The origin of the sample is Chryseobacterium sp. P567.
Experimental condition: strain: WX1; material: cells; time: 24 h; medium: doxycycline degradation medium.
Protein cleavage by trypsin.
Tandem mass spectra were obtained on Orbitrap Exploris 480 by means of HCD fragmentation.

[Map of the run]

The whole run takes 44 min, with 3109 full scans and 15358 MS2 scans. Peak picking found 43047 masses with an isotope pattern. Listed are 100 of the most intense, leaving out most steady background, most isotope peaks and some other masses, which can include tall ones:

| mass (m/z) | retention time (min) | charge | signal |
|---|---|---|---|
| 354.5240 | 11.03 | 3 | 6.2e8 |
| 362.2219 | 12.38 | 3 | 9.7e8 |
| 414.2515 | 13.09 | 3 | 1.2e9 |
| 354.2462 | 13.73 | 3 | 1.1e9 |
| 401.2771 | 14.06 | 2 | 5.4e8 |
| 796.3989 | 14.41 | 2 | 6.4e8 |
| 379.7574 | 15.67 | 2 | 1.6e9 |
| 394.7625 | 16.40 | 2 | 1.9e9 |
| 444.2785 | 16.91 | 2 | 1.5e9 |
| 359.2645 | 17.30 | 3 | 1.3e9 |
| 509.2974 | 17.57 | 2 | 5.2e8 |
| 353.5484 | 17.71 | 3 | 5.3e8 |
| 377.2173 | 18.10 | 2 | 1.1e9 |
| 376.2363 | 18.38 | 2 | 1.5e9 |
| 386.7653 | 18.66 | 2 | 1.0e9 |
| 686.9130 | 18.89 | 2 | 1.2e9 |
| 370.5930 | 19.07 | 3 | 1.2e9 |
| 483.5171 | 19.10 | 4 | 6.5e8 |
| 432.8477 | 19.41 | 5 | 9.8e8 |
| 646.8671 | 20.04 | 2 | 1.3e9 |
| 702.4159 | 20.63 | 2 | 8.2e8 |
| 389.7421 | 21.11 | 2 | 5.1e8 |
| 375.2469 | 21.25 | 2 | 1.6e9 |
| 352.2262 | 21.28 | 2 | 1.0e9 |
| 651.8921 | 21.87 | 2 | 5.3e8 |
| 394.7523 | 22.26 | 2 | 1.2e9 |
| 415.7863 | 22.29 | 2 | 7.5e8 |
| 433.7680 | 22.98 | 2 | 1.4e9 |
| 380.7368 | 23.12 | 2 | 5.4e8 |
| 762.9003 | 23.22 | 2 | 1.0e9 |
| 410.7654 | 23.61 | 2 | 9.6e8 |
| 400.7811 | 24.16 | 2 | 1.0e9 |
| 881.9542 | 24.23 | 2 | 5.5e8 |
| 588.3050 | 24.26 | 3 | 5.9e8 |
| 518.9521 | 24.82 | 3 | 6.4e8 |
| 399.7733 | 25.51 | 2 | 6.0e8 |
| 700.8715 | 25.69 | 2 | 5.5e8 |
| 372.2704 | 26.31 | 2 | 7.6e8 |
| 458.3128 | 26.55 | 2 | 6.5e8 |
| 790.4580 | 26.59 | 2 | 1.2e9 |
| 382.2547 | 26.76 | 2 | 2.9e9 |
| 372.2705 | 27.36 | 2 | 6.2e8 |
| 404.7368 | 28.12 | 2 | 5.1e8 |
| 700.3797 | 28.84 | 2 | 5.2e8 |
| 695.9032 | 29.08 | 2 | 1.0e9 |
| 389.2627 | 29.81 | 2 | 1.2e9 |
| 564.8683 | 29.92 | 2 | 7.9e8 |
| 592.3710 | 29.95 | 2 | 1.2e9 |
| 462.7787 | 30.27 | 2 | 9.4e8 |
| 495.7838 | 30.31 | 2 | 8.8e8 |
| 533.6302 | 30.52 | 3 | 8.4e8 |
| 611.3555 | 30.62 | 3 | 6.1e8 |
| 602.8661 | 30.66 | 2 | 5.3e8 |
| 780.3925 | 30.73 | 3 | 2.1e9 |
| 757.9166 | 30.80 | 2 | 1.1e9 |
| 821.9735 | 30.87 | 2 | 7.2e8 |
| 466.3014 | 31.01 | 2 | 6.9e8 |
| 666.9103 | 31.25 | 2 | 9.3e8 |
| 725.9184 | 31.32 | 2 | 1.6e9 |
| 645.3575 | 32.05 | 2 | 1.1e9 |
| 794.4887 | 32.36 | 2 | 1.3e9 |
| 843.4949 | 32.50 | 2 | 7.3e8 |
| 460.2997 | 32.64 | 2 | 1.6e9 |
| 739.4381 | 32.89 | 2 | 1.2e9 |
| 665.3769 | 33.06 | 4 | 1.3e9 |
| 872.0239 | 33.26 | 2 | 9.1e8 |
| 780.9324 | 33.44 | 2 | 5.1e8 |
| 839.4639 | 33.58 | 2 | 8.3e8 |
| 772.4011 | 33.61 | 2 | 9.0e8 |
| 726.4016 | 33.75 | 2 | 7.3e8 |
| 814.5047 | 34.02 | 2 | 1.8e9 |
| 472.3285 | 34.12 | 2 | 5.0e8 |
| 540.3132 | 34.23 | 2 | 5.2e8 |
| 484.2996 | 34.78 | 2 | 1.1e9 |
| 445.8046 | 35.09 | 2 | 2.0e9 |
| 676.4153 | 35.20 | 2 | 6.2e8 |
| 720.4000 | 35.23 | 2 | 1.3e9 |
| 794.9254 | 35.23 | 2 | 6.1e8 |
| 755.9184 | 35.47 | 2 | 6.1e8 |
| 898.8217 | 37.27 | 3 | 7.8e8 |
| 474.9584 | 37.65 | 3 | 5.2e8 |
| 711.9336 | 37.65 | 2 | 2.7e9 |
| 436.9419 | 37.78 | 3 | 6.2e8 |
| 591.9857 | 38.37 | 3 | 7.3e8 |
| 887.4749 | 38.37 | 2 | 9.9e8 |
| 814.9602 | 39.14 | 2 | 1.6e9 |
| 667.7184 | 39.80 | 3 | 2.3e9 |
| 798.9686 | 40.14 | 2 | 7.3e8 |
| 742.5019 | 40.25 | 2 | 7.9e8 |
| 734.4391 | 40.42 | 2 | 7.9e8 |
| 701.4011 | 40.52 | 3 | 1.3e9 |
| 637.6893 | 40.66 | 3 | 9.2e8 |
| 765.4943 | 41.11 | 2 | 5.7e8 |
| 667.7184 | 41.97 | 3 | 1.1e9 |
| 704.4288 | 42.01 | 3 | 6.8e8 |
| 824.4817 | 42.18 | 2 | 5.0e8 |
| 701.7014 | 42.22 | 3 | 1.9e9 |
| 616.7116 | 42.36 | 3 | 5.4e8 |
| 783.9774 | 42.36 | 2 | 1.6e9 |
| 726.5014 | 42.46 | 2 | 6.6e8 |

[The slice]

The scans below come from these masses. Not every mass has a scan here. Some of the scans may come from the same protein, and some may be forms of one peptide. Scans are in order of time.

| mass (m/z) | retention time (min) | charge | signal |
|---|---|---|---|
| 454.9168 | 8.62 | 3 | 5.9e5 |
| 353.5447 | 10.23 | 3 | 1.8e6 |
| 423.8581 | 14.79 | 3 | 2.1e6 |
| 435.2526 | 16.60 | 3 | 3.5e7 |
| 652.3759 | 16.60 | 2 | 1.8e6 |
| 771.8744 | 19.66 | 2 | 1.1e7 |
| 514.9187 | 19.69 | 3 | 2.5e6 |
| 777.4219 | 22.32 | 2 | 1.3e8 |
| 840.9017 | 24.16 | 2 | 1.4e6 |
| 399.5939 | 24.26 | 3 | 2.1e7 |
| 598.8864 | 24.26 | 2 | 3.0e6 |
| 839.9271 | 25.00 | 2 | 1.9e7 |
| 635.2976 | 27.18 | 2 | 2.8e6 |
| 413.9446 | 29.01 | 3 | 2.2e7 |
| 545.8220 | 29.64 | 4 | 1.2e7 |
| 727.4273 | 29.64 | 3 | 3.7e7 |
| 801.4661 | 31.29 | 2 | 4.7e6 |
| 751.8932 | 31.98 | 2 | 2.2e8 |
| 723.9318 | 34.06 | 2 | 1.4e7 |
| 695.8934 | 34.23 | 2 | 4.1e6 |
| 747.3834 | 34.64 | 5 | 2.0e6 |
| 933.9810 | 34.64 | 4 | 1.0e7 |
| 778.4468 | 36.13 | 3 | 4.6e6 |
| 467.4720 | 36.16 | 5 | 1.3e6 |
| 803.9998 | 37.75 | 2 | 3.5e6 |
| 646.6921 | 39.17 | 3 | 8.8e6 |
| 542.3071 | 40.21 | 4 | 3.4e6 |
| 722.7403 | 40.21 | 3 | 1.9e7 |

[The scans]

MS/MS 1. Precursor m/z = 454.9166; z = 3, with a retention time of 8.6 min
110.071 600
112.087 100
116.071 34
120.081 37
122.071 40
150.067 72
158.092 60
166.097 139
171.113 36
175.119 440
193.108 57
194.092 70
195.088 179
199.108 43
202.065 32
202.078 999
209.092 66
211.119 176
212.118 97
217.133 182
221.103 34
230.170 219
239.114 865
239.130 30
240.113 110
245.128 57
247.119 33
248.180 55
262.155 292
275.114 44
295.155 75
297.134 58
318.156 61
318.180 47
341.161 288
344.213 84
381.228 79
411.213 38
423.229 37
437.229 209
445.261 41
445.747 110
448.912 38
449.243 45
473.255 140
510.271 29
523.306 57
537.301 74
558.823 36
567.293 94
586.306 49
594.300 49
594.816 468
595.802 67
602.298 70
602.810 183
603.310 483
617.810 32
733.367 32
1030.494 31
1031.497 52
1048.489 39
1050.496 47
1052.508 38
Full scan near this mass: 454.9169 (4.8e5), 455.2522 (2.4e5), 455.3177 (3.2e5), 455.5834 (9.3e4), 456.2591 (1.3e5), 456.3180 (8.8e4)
Call: (tmt)-NEENK(tmt)DR
Conf.: probable
Marked peaks: b6^2 = 594.816, y1 = 175.119, tag ion = 230.170, y5-NH3^2 = 437.229, b2 = 473.255, y5^2 = 445.747, imm(R-NH3) = 112.087, b1 = 344.213, y4^2 = 381.228, b5^2 = 537.301, b3 = 602.298, y1-NH3 = 158.092, b6-NH3^2 = 586.306, p-NH3^3 = 449.243, a2 = 445.261, p-H2O^3 = 448.912, y6^2 = 510.271

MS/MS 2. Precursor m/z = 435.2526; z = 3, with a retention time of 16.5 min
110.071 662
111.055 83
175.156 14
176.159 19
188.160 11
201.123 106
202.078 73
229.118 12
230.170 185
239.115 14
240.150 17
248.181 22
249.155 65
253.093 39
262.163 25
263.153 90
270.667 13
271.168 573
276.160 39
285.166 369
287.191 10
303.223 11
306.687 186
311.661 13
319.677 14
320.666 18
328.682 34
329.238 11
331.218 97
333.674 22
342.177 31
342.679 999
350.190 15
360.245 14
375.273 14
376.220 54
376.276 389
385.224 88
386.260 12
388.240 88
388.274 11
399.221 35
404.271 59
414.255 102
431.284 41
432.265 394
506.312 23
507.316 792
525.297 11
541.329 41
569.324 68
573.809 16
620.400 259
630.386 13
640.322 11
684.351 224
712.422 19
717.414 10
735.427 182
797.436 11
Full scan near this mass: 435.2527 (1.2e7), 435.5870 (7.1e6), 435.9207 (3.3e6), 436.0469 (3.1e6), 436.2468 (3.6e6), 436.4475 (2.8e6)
Call: (tmt)-TTHDIMK(tmt)
Conf.: secure
Marked peaks: b4^2 = 342.679, y2 = 507.316, imm(H) = 110.071, b2 = 432.265, y1 = 376.276, b3^2 = 285.166, y3 = 620.400, b4 = 684.351, tag ion = 230.170, y4 = 735.427, internal DI-CO = 201.123, b2-H2O = 414.255, b1 = 331.218, b3 = 569.324, a2 = 404.271, a3 = 541.329, internal HD = 253.093, b3-H2O^2 = 276.160, b5^2 = 399.221, b4-H2O^2 = 333.674, internal TH = 239.115, internal DI = 229.118, a1 = 303.223, b5 = 797.436, y4-H2O = 717.414

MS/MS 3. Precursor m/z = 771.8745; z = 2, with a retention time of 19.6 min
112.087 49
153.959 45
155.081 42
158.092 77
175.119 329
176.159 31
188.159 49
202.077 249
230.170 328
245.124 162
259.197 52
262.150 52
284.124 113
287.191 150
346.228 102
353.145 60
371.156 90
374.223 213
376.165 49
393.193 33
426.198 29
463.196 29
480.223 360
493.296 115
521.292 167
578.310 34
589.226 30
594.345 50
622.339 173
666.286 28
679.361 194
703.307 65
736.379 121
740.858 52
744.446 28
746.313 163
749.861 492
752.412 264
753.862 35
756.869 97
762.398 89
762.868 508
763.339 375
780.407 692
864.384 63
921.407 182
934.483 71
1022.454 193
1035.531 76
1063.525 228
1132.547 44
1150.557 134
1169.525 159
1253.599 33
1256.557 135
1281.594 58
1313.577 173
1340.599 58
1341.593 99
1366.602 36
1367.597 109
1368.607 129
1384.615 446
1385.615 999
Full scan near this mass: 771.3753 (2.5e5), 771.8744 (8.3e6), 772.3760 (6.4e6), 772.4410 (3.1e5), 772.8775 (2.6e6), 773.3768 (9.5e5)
Call: (tmt)-GSFTGTPGEAM(ox)SR
Conf.: secure
Marked peaks: b6 = 780.407, p-H2O^2 = 762.868, y7 = 763.339, y4 = 480.223, y1 = 175.119, tag ion = 230.170, a6 = 752.412, b9 = 1063.525, b2 = 374.223, b5 = 679.361, y10 = 1022.454, y9 = 921.407, b4 = 622.339, b3 = 521.292, y7-NH3 = 746.313, y2-NH3 = 245.124, y11 = 1169.525, b1 = 287.191, y12 = 1256.557, a3 = 493.296, internal PGE = 284.124, a2 = 346.228, b6-H2O = 762.398, y1-NH3 = 158.092, a9 = 1035.531, b8 = 934.483, y8 = 864.384, b11 = 1281.594, a1 = 259.197, y2 = 262.150, a4 = 594.345, imm(R-NH3) = 112.087, internal PG = 155.081, a11 = 1253.599, internal PGEAM(ox)S = 589.226, y4-NH3 = 463.196, y6 = 666.286

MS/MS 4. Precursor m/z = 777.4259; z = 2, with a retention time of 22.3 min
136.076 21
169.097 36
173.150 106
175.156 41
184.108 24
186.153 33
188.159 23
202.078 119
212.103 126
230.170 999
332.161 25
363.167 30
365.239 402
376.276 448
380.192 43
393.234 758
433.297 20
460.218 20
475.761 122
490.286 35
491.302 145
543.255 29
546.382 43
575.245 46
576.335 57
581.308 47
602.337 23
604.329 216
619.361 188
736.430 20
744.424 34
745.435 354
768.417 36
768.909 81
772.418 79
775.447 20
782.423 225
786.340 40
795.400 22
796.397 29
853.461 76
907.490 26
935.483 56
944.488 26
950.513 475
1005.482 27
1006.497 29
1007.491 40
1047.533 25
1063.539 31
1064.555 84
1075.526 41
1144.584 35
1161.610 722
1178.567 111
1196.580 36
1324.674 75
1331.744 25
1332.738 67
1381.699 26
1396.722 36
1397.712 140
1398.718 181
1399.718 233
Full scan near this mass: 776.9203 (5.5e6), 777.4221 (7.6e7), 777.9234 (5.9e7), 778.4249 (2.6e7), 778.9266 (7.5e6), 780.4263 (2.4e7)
Call: (tmt)-YPNPAYQDK(tmt)
Conf.: probable
Marked peaks: tag ion = 230.170, b1 = 393.234, y8 = 1161.610, y6 = 950.513, y1 = 376.276, a1 = 365.239, y4 = 782.423, b3 = 604.329, y3 = 619.361, y2 = 491.302, internal PN = 212.103, y6^2 = 475.761, b8 = 1178.567, y7 = 1064.555, p-NH3^2 = 768.909, b5 = 772.418, y5 = 853.461, a3 = 576.335, b6 = 935.483, y8^2 = 581.308, internal PAYQD = 575.245, internal PNPA = 380.192, internal PA = 169.097, p-H2O^2 = 768.417, b2 = 490.286, y8-NH3 = 1144.584, a5 = 744.424, b7 = 1063.539, internal AYQ = 363.167, internal PNPAY = 543.255, a6 = 907.490, internal PAY = 332.161, y7-NH3 = 1047.533, internal PN-CO = 184.108, y3-NH3 = 602.337, imm(Y) = 136.076, internal PAYQ = 460.218

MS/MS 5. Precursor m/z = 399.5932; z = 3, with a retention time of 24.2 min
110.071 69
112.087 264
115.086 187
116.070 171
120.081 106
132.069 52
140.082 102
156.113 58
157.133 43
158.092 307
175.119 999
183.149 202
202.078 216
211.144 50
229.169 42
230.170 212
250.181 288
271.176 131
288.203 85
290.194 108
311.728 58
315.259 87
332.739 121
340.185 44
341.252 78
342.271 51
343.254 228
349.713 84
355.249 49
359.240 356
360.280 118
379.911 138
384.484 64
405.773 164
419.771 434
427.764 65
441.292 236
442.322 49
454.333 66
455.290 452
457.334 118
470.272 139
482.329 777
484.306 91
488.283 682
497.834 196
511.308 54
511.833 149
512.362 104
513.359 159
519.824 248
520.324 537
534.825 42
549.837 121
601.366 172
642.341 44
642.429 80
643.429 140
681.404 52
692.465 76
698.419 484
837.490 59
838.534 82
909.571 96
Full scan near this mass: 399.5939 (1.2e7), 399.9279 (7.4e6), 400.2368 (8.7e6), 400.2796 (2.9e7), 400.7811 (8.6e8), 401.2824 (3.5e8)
Call: (tmt)-IRPIEALR
Conf.: secure
Marked peaks: y1 = 175.119, b2-NH3 = 482.329, y4 = 488.283, y6 = 698.419, b6^2 = 455.290, b5^2 = 419.771, y3 = 359.240, y1-NH3 = 158.092, b2^2 = 250.181, imm(R-NH3) = 112.087, b1 = 343.254, tag ion = 230.170, internal PI-CO = 183.149, y5 = 601.366, b7^2 = 511.833, y4-H2O = 470.272, y2-NH3 = 271.176, b3-NH3^2 = 290.194, b6 = 909.571, a1 = 315.259, y2 = 288.203, y6^2 = 349.713, b5 = 838.534, b4-NH3 = 692.465, y7^2 = 427.764, y7-NH3 = 837.490, internal PI = 211.144, b4^2 = 355.249, internal PIE = 340.185

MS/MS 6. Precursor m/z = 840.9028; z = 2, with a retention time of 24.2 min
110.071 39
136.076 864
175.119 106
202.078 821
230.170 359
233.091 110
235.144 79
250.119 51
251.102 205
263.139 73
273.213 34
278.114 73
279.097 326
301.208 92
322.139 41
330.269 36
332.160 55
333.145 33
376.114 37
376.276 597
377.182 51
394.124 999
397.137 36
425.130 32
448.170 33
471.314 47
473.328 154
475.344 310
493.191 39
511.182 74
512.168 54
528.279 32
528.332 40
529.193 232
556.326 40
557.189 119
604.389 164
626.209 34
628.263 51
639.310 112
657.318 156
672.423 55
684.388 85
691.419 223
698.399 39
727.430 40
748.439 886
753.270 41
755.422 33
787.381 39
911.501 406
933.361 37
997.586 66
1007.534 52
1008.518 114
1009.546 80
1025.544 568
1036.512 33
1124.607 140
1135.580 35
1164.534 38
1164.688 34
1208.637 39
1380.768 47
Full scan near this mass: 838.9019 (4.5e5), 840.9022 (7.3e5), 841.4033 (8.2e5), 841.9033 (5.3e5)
Call: YDDYVNYGSEVK(tmt)
Conf.: secure
Marked peaks: b3 = 394.124, y5 = 748.439, imm(Y) = 136.076, y1 = 376.276, y7 = 1025.544, y6 = 911.501, tag ion = 230.170, b2 = 279.097, y2 = 475.344, a4 = 529.193, y4 = 691.419, a2 = 251.102, y3 = 604.389, y8 = 1124.607, b4 = 557.189, y7-NH3 = 1008.518, internal YV-CO = 235.144, internal YV = 263.139, internal NY = 278.114, y7-H2O = 1007.534, internal YVN = 377.182, internal NY-CO = 250.119, b6-NH3 = 753.270, internal DDYV = 493.191, b3-H2O = 376.114, b7 = 933.361

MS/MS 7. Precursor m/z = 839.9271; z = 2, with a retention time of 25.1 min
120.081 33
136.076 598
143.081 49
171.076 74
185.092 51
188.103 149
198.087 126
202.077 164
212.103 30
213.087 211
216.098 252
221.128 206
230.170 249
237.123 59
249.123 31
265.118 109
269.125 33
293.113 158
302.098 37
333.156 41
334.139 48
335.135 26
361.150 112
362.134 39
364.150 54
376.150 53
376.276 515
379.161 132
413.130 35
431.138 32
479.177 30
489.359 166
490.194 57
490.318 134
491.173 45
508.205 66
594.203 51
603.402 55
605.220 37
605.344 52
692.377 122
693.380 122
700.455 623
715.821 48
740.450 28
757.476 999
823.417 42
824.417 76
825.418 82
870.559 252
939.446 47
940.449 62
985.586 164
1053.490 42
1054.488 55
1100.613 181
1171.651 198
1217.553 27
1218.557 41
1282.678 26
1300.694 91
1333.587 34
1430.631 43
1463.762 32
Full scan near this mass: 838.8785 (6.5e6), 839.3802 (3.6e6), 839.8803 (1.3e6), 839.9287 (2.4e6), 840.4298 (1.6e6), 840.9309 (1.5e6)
Call: NTYEADDLGPNIK(tmt)
Conf.: secure
Marked peaks: y5 = 757.476, y4 = 700.455, imm(Y) = 136.076, y1 = 376.276, b2 = 216.098, y6 = 870.559, tag ion = 230.170, y9 = 1171.651, y8 = 1100.613, y2 = 489.359, y7 = 985.586, internal YE = 293.113, a2 = 188.103, b3 = 379.161, b2-H2O = 198.087, b3-H2O = 361.150, internal TY = 265.118, y10 = 1300.694, b4 = 508.205, internal TY-CO = 237.123, b4-H2O = 490.194, y3 = 603.402, internal YEA = 364.150, b4-NH3 = 491.173, b3-NH3 = 362.134, internal ADD = 302.098, internal GPN = 269.125, internal EADD = 431.138, y11 = 1463.762, internal PN = 212.103, internal YEAD = 479.177, y5-NH3 = 740.450, y10-H2O = 1282.678

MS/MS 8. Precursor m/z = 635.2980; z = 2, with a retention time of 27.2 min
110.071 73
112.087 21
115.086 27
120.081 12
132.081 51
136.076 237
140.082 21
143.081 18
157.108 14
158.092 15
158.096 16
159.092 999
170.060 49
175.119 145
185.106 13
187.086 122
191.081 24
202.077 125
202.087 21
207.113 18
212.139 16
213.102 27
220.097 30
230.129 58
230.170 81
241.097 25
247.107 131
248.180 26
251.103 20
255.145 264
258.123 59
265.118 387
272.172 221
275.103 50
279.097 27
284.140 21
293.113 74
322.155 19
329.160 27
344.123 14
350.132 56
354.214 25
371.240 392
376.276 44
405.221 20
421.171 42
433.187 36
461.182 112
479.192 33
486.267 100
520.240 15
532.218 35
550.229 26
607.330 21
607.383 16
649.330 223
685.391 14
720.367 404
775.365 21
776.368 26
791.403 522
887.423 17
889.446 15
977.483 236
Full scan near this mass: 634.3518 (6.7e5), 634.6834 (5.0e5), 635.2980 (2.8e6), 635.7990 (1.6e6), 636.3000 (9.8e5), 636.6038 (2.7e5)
Call: EYWAAYDVPR
Conf.: secure
Marked peaks: imm(W) = 159.092, y7 = 791.403, y6 = 720.367, y3 = 371.240, a2 = 265.118, y2-NH3 = 255.145, imm(Y) = 136.076, y8 = 977.483, y5 = 649.330, y2 = 272.172, y1 = 175.119, b3-H2O = 461.182, y4 = 486.267, b2 = 293.113, internal WA = 258.123, internal WA-CO = 230.129, internal AYD = 350.132, b2-H2O = 275.103, internal AAYD = 421.171, b4-H2O = 532.218, b3 = 479.192, internal WAA = 329.160, internal AA-CO = 115.086, internal YD = 279.097, b4 = 550.229, y3-NH3 = 354.214, imm(R-NH3) = 112.087, internal YD-CO = 251.103, internal AA = 143.081, y1-NH3 = 158.092, y1-H2O = 157.108

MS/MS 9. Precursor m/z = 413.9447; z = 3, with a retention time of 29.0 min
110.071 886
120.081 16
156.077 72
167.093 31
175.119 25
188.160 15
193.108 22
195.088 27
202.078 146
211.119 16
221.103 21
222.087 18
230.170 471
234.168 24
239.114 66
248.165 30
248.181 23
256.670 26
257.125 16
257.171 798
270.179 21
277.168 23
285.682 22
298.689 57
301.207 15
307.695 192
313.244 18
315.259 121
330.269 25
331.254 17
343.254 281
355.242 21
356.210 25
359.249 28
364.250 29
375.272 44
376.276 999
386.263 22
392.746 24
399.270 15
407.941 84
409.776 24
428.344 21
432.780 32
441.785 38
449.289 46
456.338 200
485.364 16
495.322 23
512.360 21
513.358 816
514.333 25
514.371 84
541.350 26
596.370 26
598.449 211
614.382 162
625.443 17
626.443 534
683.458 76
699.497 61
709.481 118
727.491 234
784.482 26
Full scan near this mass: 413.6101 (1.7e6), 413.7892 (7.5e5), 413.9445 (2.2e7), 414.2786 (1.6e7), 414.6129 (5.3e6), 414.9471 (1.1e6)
Call: (tmt)-IITAVHK(tmt)
Conf.: favoured
Marked peaks: y1 = 376.276, imm(H) = 110.071, y2^2 = 257.171, tag ion = 230.170, b1 = 343.254, b5 = 727.491, b2 = 456.338, a1 = 315.259, b5-H2O = 709.481, p-H2O^3 = 407.941, a5 = 699.497, y6^2 = 449.289, b6^2 = 432.780, y1-NH3 = 359.249, y5 = 784.482, y5^2 = 392.746, y2-H2O = 495.322, a2 = 428.344

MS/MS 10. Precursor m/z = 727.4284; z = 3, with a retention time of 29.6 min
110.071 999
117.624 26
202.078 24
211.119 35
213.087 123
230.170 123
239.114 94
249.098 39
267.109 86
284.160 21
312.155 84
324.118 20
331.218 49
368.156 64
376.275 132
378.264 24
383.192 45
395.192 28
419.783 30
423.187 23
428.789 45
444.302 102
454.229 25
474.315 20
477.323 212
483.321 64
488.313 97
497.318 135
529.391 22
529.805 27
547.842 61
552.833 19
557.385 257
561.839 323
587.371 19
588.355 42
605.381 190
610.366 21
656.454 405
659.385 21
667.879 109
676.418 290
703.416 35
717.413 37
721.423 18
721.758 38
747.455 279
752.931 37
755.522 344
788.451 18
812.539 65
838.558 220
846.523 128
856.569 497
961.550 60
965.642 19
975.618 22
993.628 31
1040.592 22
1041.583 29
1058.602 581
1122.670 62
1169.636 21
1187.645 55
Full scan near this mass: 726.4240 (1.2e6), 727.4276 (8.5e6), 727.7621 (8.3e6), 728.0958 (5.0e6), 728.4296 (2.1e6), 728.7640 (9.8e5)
Call: (tmt)-TIIVVTHEPDVAAQTK(tmt)
Conf.: secure
Marked peaks: imm(H) = 110.071, y8 = 1058.602, b6 = 856.569, b4 = 656.454, b5 = 755.522, b8^2 = 561.839, y4 = 676.418, y5 = 747.455, b3 = 557.385, b6-H2O = 838.558, y2 = 477.323, y3 = 605.381, b7^2 = 497.318, y1 = 376.275, y6 = 846.523, internal PD = 213.087, tag ion = 230.170, b10^2 = 667.879, b2 = 444.302, b7-H2O^2 = 488.313, internal TH = 239.114, internal HE = 267.109, internal PDV = 312.155, internal THE = 368.156, b8 = 1122.670, y7 = 961.550, y9 = 1187.645, b1 = 331.218, internal PDVA = 383.192, y3-NH3 = 588.355, internal HE-H2O = 249.098, p-NH3^3 = 721.758, b12^2 = 752.931, b11^2 = 717.413, internal TH-CO = 211.119, b7 = 993.628, y8-NH3 = 1041.583, y8^2 = 529.805, internal PDVAA = 454.229, y8-H2O = 1040.592, b7-H2O = 975.618, a3 = 529.391, b9^2 = 610.366, y9-H2O = 1169.636, y4-NH3 = 659.385, y3-H2O = 587.371, b8-H2O^2 = 552.833, p-H2O^3 = 721.423, b13^2 = 788.451

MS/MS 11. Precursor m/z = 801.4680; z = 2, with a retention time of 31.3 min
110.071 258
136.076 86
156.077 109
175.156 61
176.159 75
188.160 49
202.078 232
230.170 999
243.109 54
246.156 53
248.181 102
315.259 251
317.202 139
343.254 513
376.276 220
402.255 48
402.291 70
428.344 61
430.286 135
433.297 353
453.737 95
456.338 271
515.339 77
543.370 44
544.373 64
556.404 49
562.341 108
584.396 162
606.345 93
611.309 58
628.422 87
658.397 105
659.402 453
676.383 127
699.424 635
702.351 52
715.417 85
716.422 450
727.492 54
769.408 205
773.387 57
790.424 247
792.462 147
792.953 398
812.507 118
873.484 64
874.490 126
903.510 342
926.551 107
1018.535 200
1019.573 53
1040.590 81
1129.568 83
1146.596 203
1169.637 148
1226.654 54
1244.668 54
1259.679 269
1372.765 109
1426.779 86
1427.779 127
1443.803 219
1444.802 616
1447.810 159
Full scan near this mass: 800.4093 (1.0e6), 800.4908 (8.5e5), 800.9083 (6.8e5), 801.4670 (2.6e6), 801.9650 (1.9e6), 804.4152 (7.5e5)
Call: (tmt)-LLQDINNEGK(tmt)
Conf.: secure
Marked peaks: tag ion = 230.170, b4 = 699.424, b1 = 343.254, p-NH3^2 = 792.953, y2 = 433.297, y6 = 903.510, b2 = 456.338, y9 = 1259.679, a1 = 315.259, y5 = 790.424, y1 = 376.276, y8 = 1146.596, y7 = 1018.535, b3 = 584.396, b8 = 1169.637, p-H2O^2 = 792.462, y4 = 676.383, b5 = 812.507, y3 = 562.341, b6 = 926.551, y8-NH3 = 1129.568, b7 = 1040.590, a2 = 428.344, b9 = 1226.654, a3 = 556.404

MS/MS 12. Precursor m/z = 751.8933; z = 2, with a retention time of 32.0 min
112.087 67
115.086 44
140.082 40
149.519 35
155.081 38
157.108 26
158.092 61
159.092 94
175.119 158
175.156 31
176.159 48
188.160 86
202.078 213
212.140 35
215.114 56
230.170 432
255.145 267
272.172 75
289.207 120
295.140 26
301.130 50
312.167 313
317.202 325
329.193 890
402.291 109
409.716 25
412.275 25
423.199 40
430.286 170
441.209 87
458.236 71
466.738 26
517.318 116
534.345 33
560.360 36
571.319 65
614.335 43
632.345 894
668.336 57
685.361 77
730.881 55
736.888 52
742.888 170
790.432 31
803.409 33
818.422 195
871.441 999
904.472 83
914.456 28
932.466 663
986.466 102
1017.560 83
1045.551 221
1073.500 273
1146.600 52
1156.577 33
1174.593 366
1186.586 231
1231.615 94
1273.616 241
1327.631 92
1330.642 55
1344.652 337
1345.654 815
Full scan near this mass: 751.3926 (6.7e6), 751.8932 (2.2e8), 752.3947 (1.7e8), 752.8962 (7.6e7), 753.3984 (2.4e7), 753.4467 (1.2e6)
Call: (tmt)-SLSDWNIEGPR
Conf.: secure
Marked peaks: y7 = 871.441, b4 = 632.345, y3 = 329.193, b6 = 932.466, tag ion = 230.170, b8 = 1174.593, b1 = 317.202, y3-NH3 = 312.167, y9 = 1073.500, y2-NH3 = 255.145, y10 = 1186.586, b7 = 1045.551, b5 = 818.422, p-H2O^2 = 742.888, b2 = 430.286, y1 = 175.119, a1 = 289.207, b3 = 517.318, a2 = 402.291, y8 = 986.466, b9 = 1231.615, imm(W) = 159.092, y4-NH3 = 441.209, a6 = 904.472, a7 = 1017.560, y6 = 685.361, y2 = 272.172, y4 = 458.236, imm(R-NH3) = 112.087, y5 = 571.319, y1-NH3 = 158.092, y6-NH3 = 668.336, a8 = 1146.600, internal WN = 301.130, b4-H2O = 614.335, internal GP = 155.081, b8-H2O = 1156.577, a5 = 790.432, b6-H2O = 914.456, y1-H2O = 157.108, b2-H2O = 412.275

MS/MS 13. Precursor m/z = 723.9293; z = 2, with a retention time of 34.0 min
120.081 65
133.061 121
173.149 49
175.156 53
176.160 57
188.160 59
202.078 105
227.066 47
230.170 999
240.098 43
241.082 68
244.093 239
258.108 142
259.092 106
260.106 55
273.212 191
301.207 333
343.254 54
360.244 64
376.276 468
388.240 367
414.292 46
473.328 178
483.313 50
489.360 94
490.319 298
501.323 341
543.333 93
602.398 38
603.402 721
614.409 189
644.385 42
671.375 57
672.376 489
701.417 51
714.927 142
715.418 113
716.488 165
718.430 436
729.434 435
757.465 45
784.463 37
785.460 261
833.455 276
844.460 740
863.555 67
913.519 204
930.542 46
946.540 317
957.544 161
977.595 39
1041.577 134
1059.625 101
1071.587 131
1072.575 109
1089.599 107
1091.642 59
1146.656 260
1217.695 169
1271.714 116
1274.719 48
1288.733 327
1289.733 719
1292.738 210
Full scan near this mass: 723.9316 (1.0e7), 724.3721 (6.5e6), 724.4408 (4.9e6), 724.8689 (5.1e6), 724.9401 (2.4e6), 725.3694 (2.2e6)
Call: (tmt)-ASILDN(deam)INK(tmt)
Conf.: secure
Marked peaks: tag ion = 230.170, b6 = 844.460, y3 = 603.402, y1 = 376.276, y4 = 718.430, b5 = 729.434, b2 = 388.240, b3 = 501.323, b1 = 301.207, y6 = 946.540, y2 = 490.319, y5 = 833.455, y8 = 1146.656, a1 = 273.212, b4 = 614.409, a3 = 473.328, b7 = 957.544, p-H2O^2 = 714.927, b8 = 1071.587, p-NH3^2 = 715.418, y7 = 1059.625, a2 = 360.244, b3-H2O = 483.313

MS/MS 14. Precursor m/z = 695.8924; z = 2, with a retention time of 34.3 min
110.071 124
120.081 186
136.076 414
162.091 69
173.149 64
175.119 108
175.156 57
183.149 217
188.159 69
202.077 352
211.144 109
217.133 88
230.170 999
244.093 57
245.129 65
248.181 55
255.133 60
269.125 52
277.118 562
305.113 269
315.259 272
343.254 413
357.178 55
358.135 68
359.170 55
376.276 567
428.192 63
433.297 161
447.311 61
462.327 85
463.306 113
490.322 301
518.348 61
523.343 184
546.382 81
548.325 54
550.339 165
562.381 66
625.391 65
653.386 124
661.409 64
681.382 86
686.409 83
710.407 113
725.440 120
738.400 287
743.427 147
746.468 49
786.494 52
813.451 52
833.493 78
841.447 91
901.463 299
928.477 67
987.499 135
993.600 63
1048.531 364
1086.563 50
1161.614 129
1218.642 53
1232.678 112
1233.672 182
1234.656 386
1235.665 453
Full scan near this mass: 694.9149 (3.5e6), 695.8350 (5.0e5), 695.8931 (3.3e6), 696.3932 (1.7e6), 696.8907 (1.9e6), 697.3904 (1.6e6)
Call: (tmt)-LFYGMSSK(tmt)
Conf.: secure
Marked peaks: tag ion = 230.170, y1 = 376.276, imm(Y) = 136.076, b1 = 343.254, y7 = 1048.531, b2 = 490.322, y6 = 901.463, y5 = 738.400, a1 = 315.259, imm(F) = 120.081, y3 = 550.339, b3 = 653.386, b4 = 710.407, y2 = 463.306, b5 = 841.447, y4 = 681.382, a2 = 462.327, b6 = 928.477, a3 = 625.391, a5 = 813.451

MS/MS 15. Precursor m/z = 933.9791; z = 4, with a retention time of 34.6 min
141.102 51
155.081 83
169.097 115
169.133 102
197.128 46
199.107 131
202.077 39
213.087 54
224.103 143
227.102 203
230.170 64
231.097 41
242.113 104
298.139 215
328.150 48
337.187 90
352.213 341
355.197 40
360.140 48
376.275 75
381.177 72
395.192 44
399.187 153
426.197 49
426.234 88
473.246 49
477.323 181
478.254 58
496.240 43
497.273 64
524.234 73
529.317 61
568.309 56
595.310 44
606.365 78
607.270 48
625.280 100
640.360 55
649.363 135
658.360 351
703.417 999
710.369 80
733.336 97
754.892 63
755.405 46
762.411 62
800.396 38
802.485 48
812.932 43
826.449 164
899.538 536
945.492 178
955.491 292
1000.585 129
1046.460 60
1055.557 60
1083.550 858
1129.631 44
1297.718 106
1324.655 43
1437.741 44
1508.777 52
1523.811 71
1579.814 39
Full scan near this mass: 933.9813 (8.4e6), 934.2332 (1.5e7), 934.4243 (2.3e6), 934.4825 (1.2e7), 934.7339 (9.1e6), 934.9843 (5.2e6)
Call: (tmt)-GIEEPAEQPGSLAAATEEVTPEPAETPVPETK(tmt)
Conf.: secure
Marked peaks: y4 = 703.417, b8 = 1083.550, y6 = 899.538, b4 = 658.360, y4^2 = 352.213, b7 = 955.491, internal EPA = 298.139, internal EP = 227.102, y2 = 477.323, b6 = 826.449, internal PAET = 399.187, internal PGS-H2O = 224.103, y10^2 = 649.363, internal TP = 199.107, y7 = 1000.585, internal PA = 169.097, y10 = 1297.718, internal PGS = 242.113, internal PV-CO = 169.133, internal PEPAET = 625.280, internal PGSLA = 426.234, internal PG = 155.081, y3 = 606.365, y1 = 376.275, internal PEPAE = 524.234, y12 = 1523.811, internal PGSLAA = 497.273, tag ion = 230.170, y12^2 = 762.411, b3 = 529.317, a8 = 1055.557, internal TE-H2O = 213.087, b13 = 1508.777, internal PA-CO = 141.102, internal PAEQ = 426.197, internal TEE = 360.140, internal TPE = 328.150, y5 = 802.485, b5 = 755.405, internal PV = 197.128, internal PEPA = 395.192, internal PAETPV = 595.310, b12 = 1437.741, y8 = 1129.631, b11 = 1324.655, internal PAETP = 496.240, y13^2 = 812.932, internal TE = 231.097, internal PGSL = 355.197, b14 = 1579.814

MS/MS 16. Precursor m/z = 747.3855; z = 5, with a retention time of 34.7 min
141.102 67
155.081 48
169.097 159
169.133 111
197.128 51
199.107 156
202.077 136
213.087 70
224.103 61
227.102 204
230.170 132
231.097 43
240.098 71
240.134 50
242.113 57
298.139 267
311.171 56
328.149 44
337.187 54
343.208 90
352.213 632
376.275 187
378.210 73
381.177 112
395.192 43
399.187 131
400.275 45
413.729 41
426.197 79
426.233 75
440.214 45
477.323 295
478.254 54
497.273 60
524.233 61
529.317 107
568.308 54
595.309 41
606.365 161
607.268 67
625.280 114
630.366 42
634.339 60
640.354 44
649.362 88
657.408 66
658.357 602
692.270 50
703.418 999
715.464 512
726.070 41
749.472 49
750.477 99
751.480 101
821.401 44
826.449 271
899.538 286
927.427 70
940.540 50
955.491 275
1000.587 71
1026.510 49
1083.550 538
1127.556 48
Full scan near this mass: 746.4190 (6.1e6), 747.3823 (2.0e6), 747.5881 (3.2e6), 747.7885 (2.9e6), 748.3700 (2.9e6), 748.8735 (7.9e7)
The same neutral mass as scan 15, in a different charge state and at about the same time. Shared peaks include that scan's y1, y2, y3, y4, y4^2, y6, y7 and y10^2.
Call: (tmt)-GIEEPAEQPGSLAAATEEVTPEPAETPVPETK(tmt)
Conf.: probable
Marked peaks: y4 = 703.418, y4^2 = 352.213, b4 = 658.357, b8 = 1083.550, y2 = 477.323, y6 = 899.538, b7 = 955.491, b6 = 826.449, internal EPA = 298.139, internal EP = 227.102, y1 = 376.275, y3 = 606.365, internal PA = 169.097, internal TP = 199.107, tag ion = 230.170, internal PAET = 399.187, internal PEPAET = 625.280, internal PV-CO = 169.133, b3 = 529.317, y4-H2O^2 = 343.208, y10^2 = 649.362, internal PAEQ = 426.197, internal PGSLA = 426.233, y7 = 1000.587, internal TE-H2O = 213.087, internal PA-CO = 141.102, internal PGS-H2O = 224.103, internal PEPAE = 524.233, internal PGSLAA = 497.273, internal PGS = 242.113, internal PV = 197.128, internal PG = 155.081, b2 = 400.275, b4-H2O = 640.354, internal TPE = 328.149, internal PEPA = 395.192, internal TE = 231.097, a4 = 630.366, internal PAETPV = 595.309

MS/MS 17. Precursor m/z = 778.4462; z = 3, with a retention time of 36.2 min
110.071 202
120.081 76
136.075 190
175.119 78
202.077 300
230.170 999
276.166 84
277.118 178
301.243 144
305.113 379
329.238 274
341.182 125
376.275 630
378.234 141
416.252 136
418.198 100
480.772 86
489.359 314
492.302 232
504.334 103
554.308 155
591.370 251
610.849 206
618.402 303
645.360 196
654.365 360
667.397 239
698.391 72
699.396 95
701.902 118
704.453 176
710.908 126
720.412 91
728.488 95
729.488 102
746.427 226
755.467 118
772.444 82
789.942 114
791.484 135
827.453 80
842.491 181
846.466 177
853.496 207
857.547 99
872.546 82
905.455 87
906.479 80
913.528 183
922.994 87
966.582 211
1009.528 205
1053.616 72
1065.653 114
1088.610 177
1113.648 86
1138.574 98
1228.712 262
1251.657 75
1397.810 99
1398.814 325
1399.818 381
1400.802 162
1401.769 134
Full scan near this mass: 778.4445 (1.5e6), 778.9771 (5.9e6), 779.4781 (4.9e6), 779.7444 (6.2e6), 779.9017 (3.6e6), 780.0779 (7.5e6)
Call: (tmt)-EK(tmt)DEFLSIASHELK(tmt)
Conf.: secure
Marked peaks: tag ion = 230.170, y1 = 376.275, b7^2 = 654.365, y2 = 489.359, y3 = 618.402, b9^2 = 746.427, b6^2 = 610.849, imm(H) = 110.071, b7-H2O^2 = 645.360, y6 = 913.528, y5 = 842.491, b5^2 = 554.308, y4^2 = 378.234, b3^2 = 416.252, b8^2 = 710.908, b8-H2O^2 = 701.902, y4 = 755.467, b10^2 = 789.942, b12^2 = 922.994, y8 = 1113.648, b4^2 = 480.772, p-H2O^3 = 772.444, imm(F) = 120.081

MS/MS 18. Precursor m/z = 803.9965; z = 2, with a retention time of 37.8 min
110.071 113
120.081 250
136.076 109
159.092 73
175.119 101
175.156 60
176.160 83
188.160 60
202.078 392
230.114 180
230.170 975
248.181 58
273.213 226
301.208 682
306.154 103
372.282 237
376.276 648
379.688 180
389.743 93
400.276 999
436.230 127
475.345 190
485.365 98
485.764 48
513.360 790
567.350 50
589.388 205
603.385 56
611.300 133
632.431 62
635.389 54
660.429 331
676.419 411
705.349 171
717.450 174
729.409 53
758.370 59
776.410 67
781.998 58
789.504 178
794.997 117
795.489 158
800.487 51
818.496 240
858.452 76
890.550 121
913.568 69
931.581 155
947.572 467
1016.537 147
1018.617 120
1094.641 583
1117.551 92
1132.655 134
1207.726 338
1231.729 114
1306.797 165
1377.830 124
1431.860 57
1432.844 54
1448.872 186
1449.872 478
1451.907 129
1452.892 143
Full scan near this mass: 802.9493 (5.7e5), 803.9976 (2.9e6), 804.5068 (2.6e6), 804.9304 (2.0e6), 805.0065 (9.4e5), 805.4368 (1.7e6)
Call: (tmt)-AVIFGTISNVK(tmt)
Conf.: secure
Marked peaks: b2 = 400.276, tag ion = 230.170, b3 = 513.360, b1 = 301.208, y1 = 376.276, y8 = 1094.641, y7 = 947.572, y4 = 676.419, y9 = 1207.726, b4 = 660.429, imm(F) = 120.081, b6 = 818.496, a2 = 372.282, a1 = 273.213, y3 = 589.388, y2 = 475.345, y5 = 789.504, b5 = 717.450, y10 = 1306.797, p-NH3^2 = 795.489, b7 = 931.581, b9 = 1132.655, y6 = 890.550, b8 = 1018.617, p-H2O^2 = 794.997, b10 = 1231.729, a3 = 485.365, b7-H2O = 913.568, a4 = 632.431, b6-H2O = 800.487

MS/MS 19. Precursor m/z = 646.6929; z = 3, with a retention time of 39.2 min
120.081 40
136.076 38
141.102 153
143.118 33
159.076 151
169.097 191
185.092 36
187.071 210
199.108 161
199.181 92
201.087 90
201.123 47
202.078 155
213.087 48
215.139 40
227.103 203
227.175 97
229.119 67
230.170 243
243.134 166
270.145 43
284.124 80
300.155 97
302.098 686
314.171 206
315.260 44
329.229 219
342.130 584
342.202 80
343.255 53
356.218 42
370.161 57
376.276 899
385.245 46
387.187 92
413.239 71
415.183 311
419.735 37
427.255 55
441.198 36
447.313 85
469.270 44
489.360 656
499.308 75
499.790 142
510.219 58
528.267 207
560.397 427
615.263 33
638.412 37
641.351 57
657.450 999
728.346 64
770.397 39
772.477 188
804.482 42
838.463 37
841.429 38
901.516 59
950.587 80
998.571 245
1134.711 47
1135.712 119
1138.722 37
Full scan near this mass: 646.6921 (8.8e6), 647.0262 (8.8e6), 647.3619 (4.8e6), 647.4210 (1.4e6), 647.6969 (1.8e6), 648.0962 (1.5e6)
Call: DADLLIEAVPEDPAIK(tmt)
Conf.: secure
Marked peaks: y4 = 657.450, y1 = 376.276, b3 = 302.098, y2 = 489.360, internal PED = 342.130, y3 = 560.397, b4 = 415.183, y7 = 998.571, tag ion = 230.170, y4^2 = 329.229, b2 = 187.071, b5 = 528.267, internal IEA = 314.171, internal PE = 227.103, internal PA = 169.097, y5 = 772.477, internal IE = 243.134, internal PE-CO = 199.108, internal PA-CO = 141.102, a2 = 159.076, y7^2 = 499.790, internal LL = 227.175, internal ADL = 300.155, internal LL-CO = 199.181, a4 = 387.187, internal EA = 201.087, internal DPA = 284.124, internal DLL = 342.202, internal ADLL = 413.239, internal DL = 229.119, y6 = 901.516, internal PEDPA = 510.219, b6 = 641.351, internal LIEA = 427.255, internal DP = 213.087, internal DL-CO = 201.123, internal LIE = 356.218, internal IE-CO = 215.139, b7 = 770.397, b8 = 841.429, internal DP-CO = 185.092, internal VPED = 441.198

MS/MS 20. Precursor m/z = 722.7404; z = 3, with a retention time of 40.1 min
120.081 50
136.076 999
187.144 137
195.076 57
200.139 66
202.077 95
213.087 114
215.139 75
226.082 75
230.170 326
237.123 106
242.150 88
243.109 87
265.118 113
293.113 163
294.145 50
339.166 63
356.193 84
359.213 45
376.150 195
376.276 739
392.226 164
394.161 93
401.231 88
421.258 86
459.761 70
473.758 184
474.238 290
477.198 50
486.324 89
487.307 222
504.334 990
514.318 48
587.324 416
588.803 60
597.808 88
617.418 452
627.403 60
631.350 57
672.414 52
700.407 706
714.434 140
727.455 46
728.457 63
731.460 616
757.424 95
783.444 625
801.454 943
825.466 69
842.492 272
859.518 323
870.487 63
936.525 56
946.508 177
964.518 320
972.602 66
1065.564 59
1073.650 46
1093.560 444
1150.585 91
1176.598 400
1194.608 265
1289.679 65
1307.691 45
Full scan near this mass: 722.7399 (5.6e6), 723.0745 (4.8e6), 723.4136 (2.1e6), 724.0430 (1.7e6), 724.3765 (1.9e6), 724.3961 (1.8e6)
Call: (tmt)-EDILTYETLQNLQK(tmt)
Conf.: secure
Marked peaks: imm(Y) = 136.076, y2 = 504.334, b5 = 801.454, y1 = 376.276, b4 = 700.407, b5-H2O = 783.444, y4 = 731.460, y3 = 617.418, b7 = 1093.560, b3 = 587.324, b8-H2O = 1176.598, tag ion = 230.170, y5 = 859.518, b6 = 964.518, b2 = 474.238, y5-NH3 = 842.492, b8 = 1194.608, y2-NH3 = 487.307, internal TYE-H2O = 376.150, b6-H2O = 946.508, internal YE = 293.113, y4-NH3 = 714.434, internal LT-CO = 187.144, internal TY = 265.118, internal TY-CO = 237.123, internal TYE = 394.161, y2-H2O = 486.324, internal LQ = 242.150, internal QN = 243.109, internal LQN = 356.193, internal LT = 215.139, y6 = 972.602, b9-H2O = 1289.679, a7 = 1065.564, a6 = 936.525, a4 = 672.414, y7 = 1073.650, b1 = 359.213, b9 = 1307.691

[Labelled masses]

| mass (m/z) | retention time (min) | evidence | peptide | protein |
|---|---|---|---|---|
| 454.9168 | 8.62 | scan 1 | (tmt)-NEENK(tmt)DR | Ferric siderophore ABC transporter substrate-binding protein (A0A411DS07) |
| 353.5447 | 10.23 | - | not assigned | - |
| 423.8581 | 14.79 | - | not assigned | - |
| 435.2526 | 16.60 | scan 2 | (tmt)-TTHDIMK(tmt) | ABC transporter ATP-binding protein (A0A1Z3W3U4) |
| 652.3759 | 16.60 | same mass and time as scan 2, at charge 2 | (tmt)-TTHDIMK(tmt) | ABC transporter ATP-binding protein (A0A1Z3W3U4) |
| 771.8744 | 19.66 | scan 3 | (tmt)-GSFTGTPGEAM(ox)SR | ABC transporter permease (A0A411DJR0) |
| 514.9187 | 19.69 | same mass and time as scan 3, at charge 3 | (tmt)-GSFTGTPGEAM(ox)SR | ABC transporter permease (A0A411DJR0) |
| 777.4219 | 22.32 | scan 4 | (tmt)-YPNPAYQDK(tmt) | 3-hydroxyacyl-CoA dehydrogenase (A0A411DJ02) |
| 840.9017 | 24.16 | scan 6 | YDDYVNYGSEVK(tmt) | ychF (or a close relative) |
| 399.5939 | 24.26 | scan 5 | (tmt)-IRPIEALR | ABC transporter permease (A0A411DJR0) |
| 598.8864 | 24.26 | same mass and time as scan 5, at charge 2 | (tmt)-IRPIEALR | ABC transporter permease (A0A411DJR0) |
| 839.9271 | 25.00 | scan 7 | NTYEADDLGPNIK(tmt) | 2Fe-2S iron-sulfur cluster binding domain-containing protein (A0A411DPI6) |
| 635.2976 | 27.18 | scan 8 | EYWAAYDVPR | Class I SAM-dependent methyltransferase (A0A411DS34) |
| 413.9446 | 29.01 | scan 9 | (tmt)-IITAVHK(tmt) (uncertain) | guaC, if the peptide is right |
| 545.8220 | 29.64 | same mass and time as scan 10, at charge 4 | (tmt)-TIIVVTHEPDVAAQTK(tmt) | ABC transporter ATP-binding protein (A0A1Z3W3U4) |
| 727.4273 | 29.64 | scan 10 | (tmt)-TIIVVTHEPDVAAQTK(tmt) | ABC transporter ATP-binding protein (A0A1Z3W3U4) |
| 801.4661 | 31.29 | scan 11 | (tmt)-LLQDINNEGK(tmt) | ABC transporter ATP-binding protein (A0A1Z3W3U4) |
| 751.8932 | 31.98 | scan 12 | (tmt)-SLSDWNIEGPR | 2Fe-2S iron-sulfur cluster binding domain-containing protein (A0A411DPI6) |
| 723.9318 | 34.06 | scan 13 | (tmt)-ASILDN(deam)INK(tmt) | Class I SAM-dependent methyltransferase (A0A411DS34) |
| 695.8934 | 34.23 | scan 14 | (tmt)-LFYGMSSK(tmt) | guaC |
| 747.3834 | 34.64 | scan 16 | (tmt)-GIEEPAEQPGSLAAATEEVTPEPAETPVPETK(tmt) | Ferric siderophore ABC transporter substrate-binding protein (A0A411DS07) |
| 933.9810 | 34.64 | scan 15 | (tmt)-GIEEPAEQPGSLAAATEEVTPEPAETPVPETK(tmt) | Ferric siderophore ABC transporter substrate-binding protein (A0A411DS07) |
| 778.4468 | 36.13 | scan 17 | (tmt)-EK(tmt)DEFLSIASHELK(tmt) | histidine kinase (A0A411DST8) |
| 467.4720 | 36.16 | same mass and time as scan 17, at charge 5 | (tmt)-EK(tmt)DEFLSIASHELK(tmt) | histidine kinase (A0A411DST8) |
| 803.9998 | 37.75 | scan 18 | (tmt)-AVIFGTISNVK(tmt) | Class I SAM-dependent methyltransferase (A0A411DS34) |
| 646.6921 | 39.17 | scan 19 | DADLLIEAVPEDPAIK(tmt) | 3-hydroxyacyl-CoA dehydrogenase (A0A411DJ02) |
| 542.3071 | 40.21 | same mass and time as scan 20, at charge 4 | (tmt)-EDILTYETLQNLQK(tmt) | ychF |
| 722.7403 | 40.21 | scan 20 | (tmt)-EDILTYETLQNLQK(tmt) | ychF |

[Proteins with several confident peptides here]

- Scans 1, 15 and 16: 2 peptides of Ferric siderophore ABC transporter substrate-binding protein (EU348_18870, A0A411DS07, Chryseobacterium indologenes). These scans cover residues 9-15 and 64-95 of its 296 residues.
- Scans 2, 10 and 11: 3 peptides of ABC transporter ATP-binding protein (EG352_10480, A0A1Z3W3U4, Chryseobacterium indologenes). These scans cover residues 176-208 of its 229 residues.
- Scans 3 and 5: 2 peptides of ABC transporter permease (EU348_05150, A0A411DJR0, Chryseobacterium indologenes). These scans cover residues 111-123 and 414-421 of its 423 residues.
- Scans 4 and 19: 2 peptides of 3-hydroxyacyl-CoA dehydrogenase (EU348_03945, A0A411DJ02, Chryseobacterium indologenes). These scans cover residues 83-98 and 286-294 of its 298 residues.
- Scans 6 and 20: 2 peptides of Ribosome-binding ATPase YchF (ychF, A0A411DMJ1, Chryseobacterium indologenes). These scans cover residues 155-168 and 324-335 of its 363 residues. 1 of the peptides could also come from a close relative.
- Scans 7 and 12: 2 peptides of 2Fe-2S iron-sulfur cluster binding domain-containing protein (EU348_14180, A0A411DPI6, Chryseobacterium indologenes). These scans cover residues 146-158 and 285-295 of its 332 residues.
- Scans 8, 13 and 18: 3 peptides of Class I SAM-dependent methyltransferase (EU348_19155, A0A411DS34, Chryseobacterium indologenes). These scans cover residues 122-130, 185-194 and 246-256 of its 273 residues.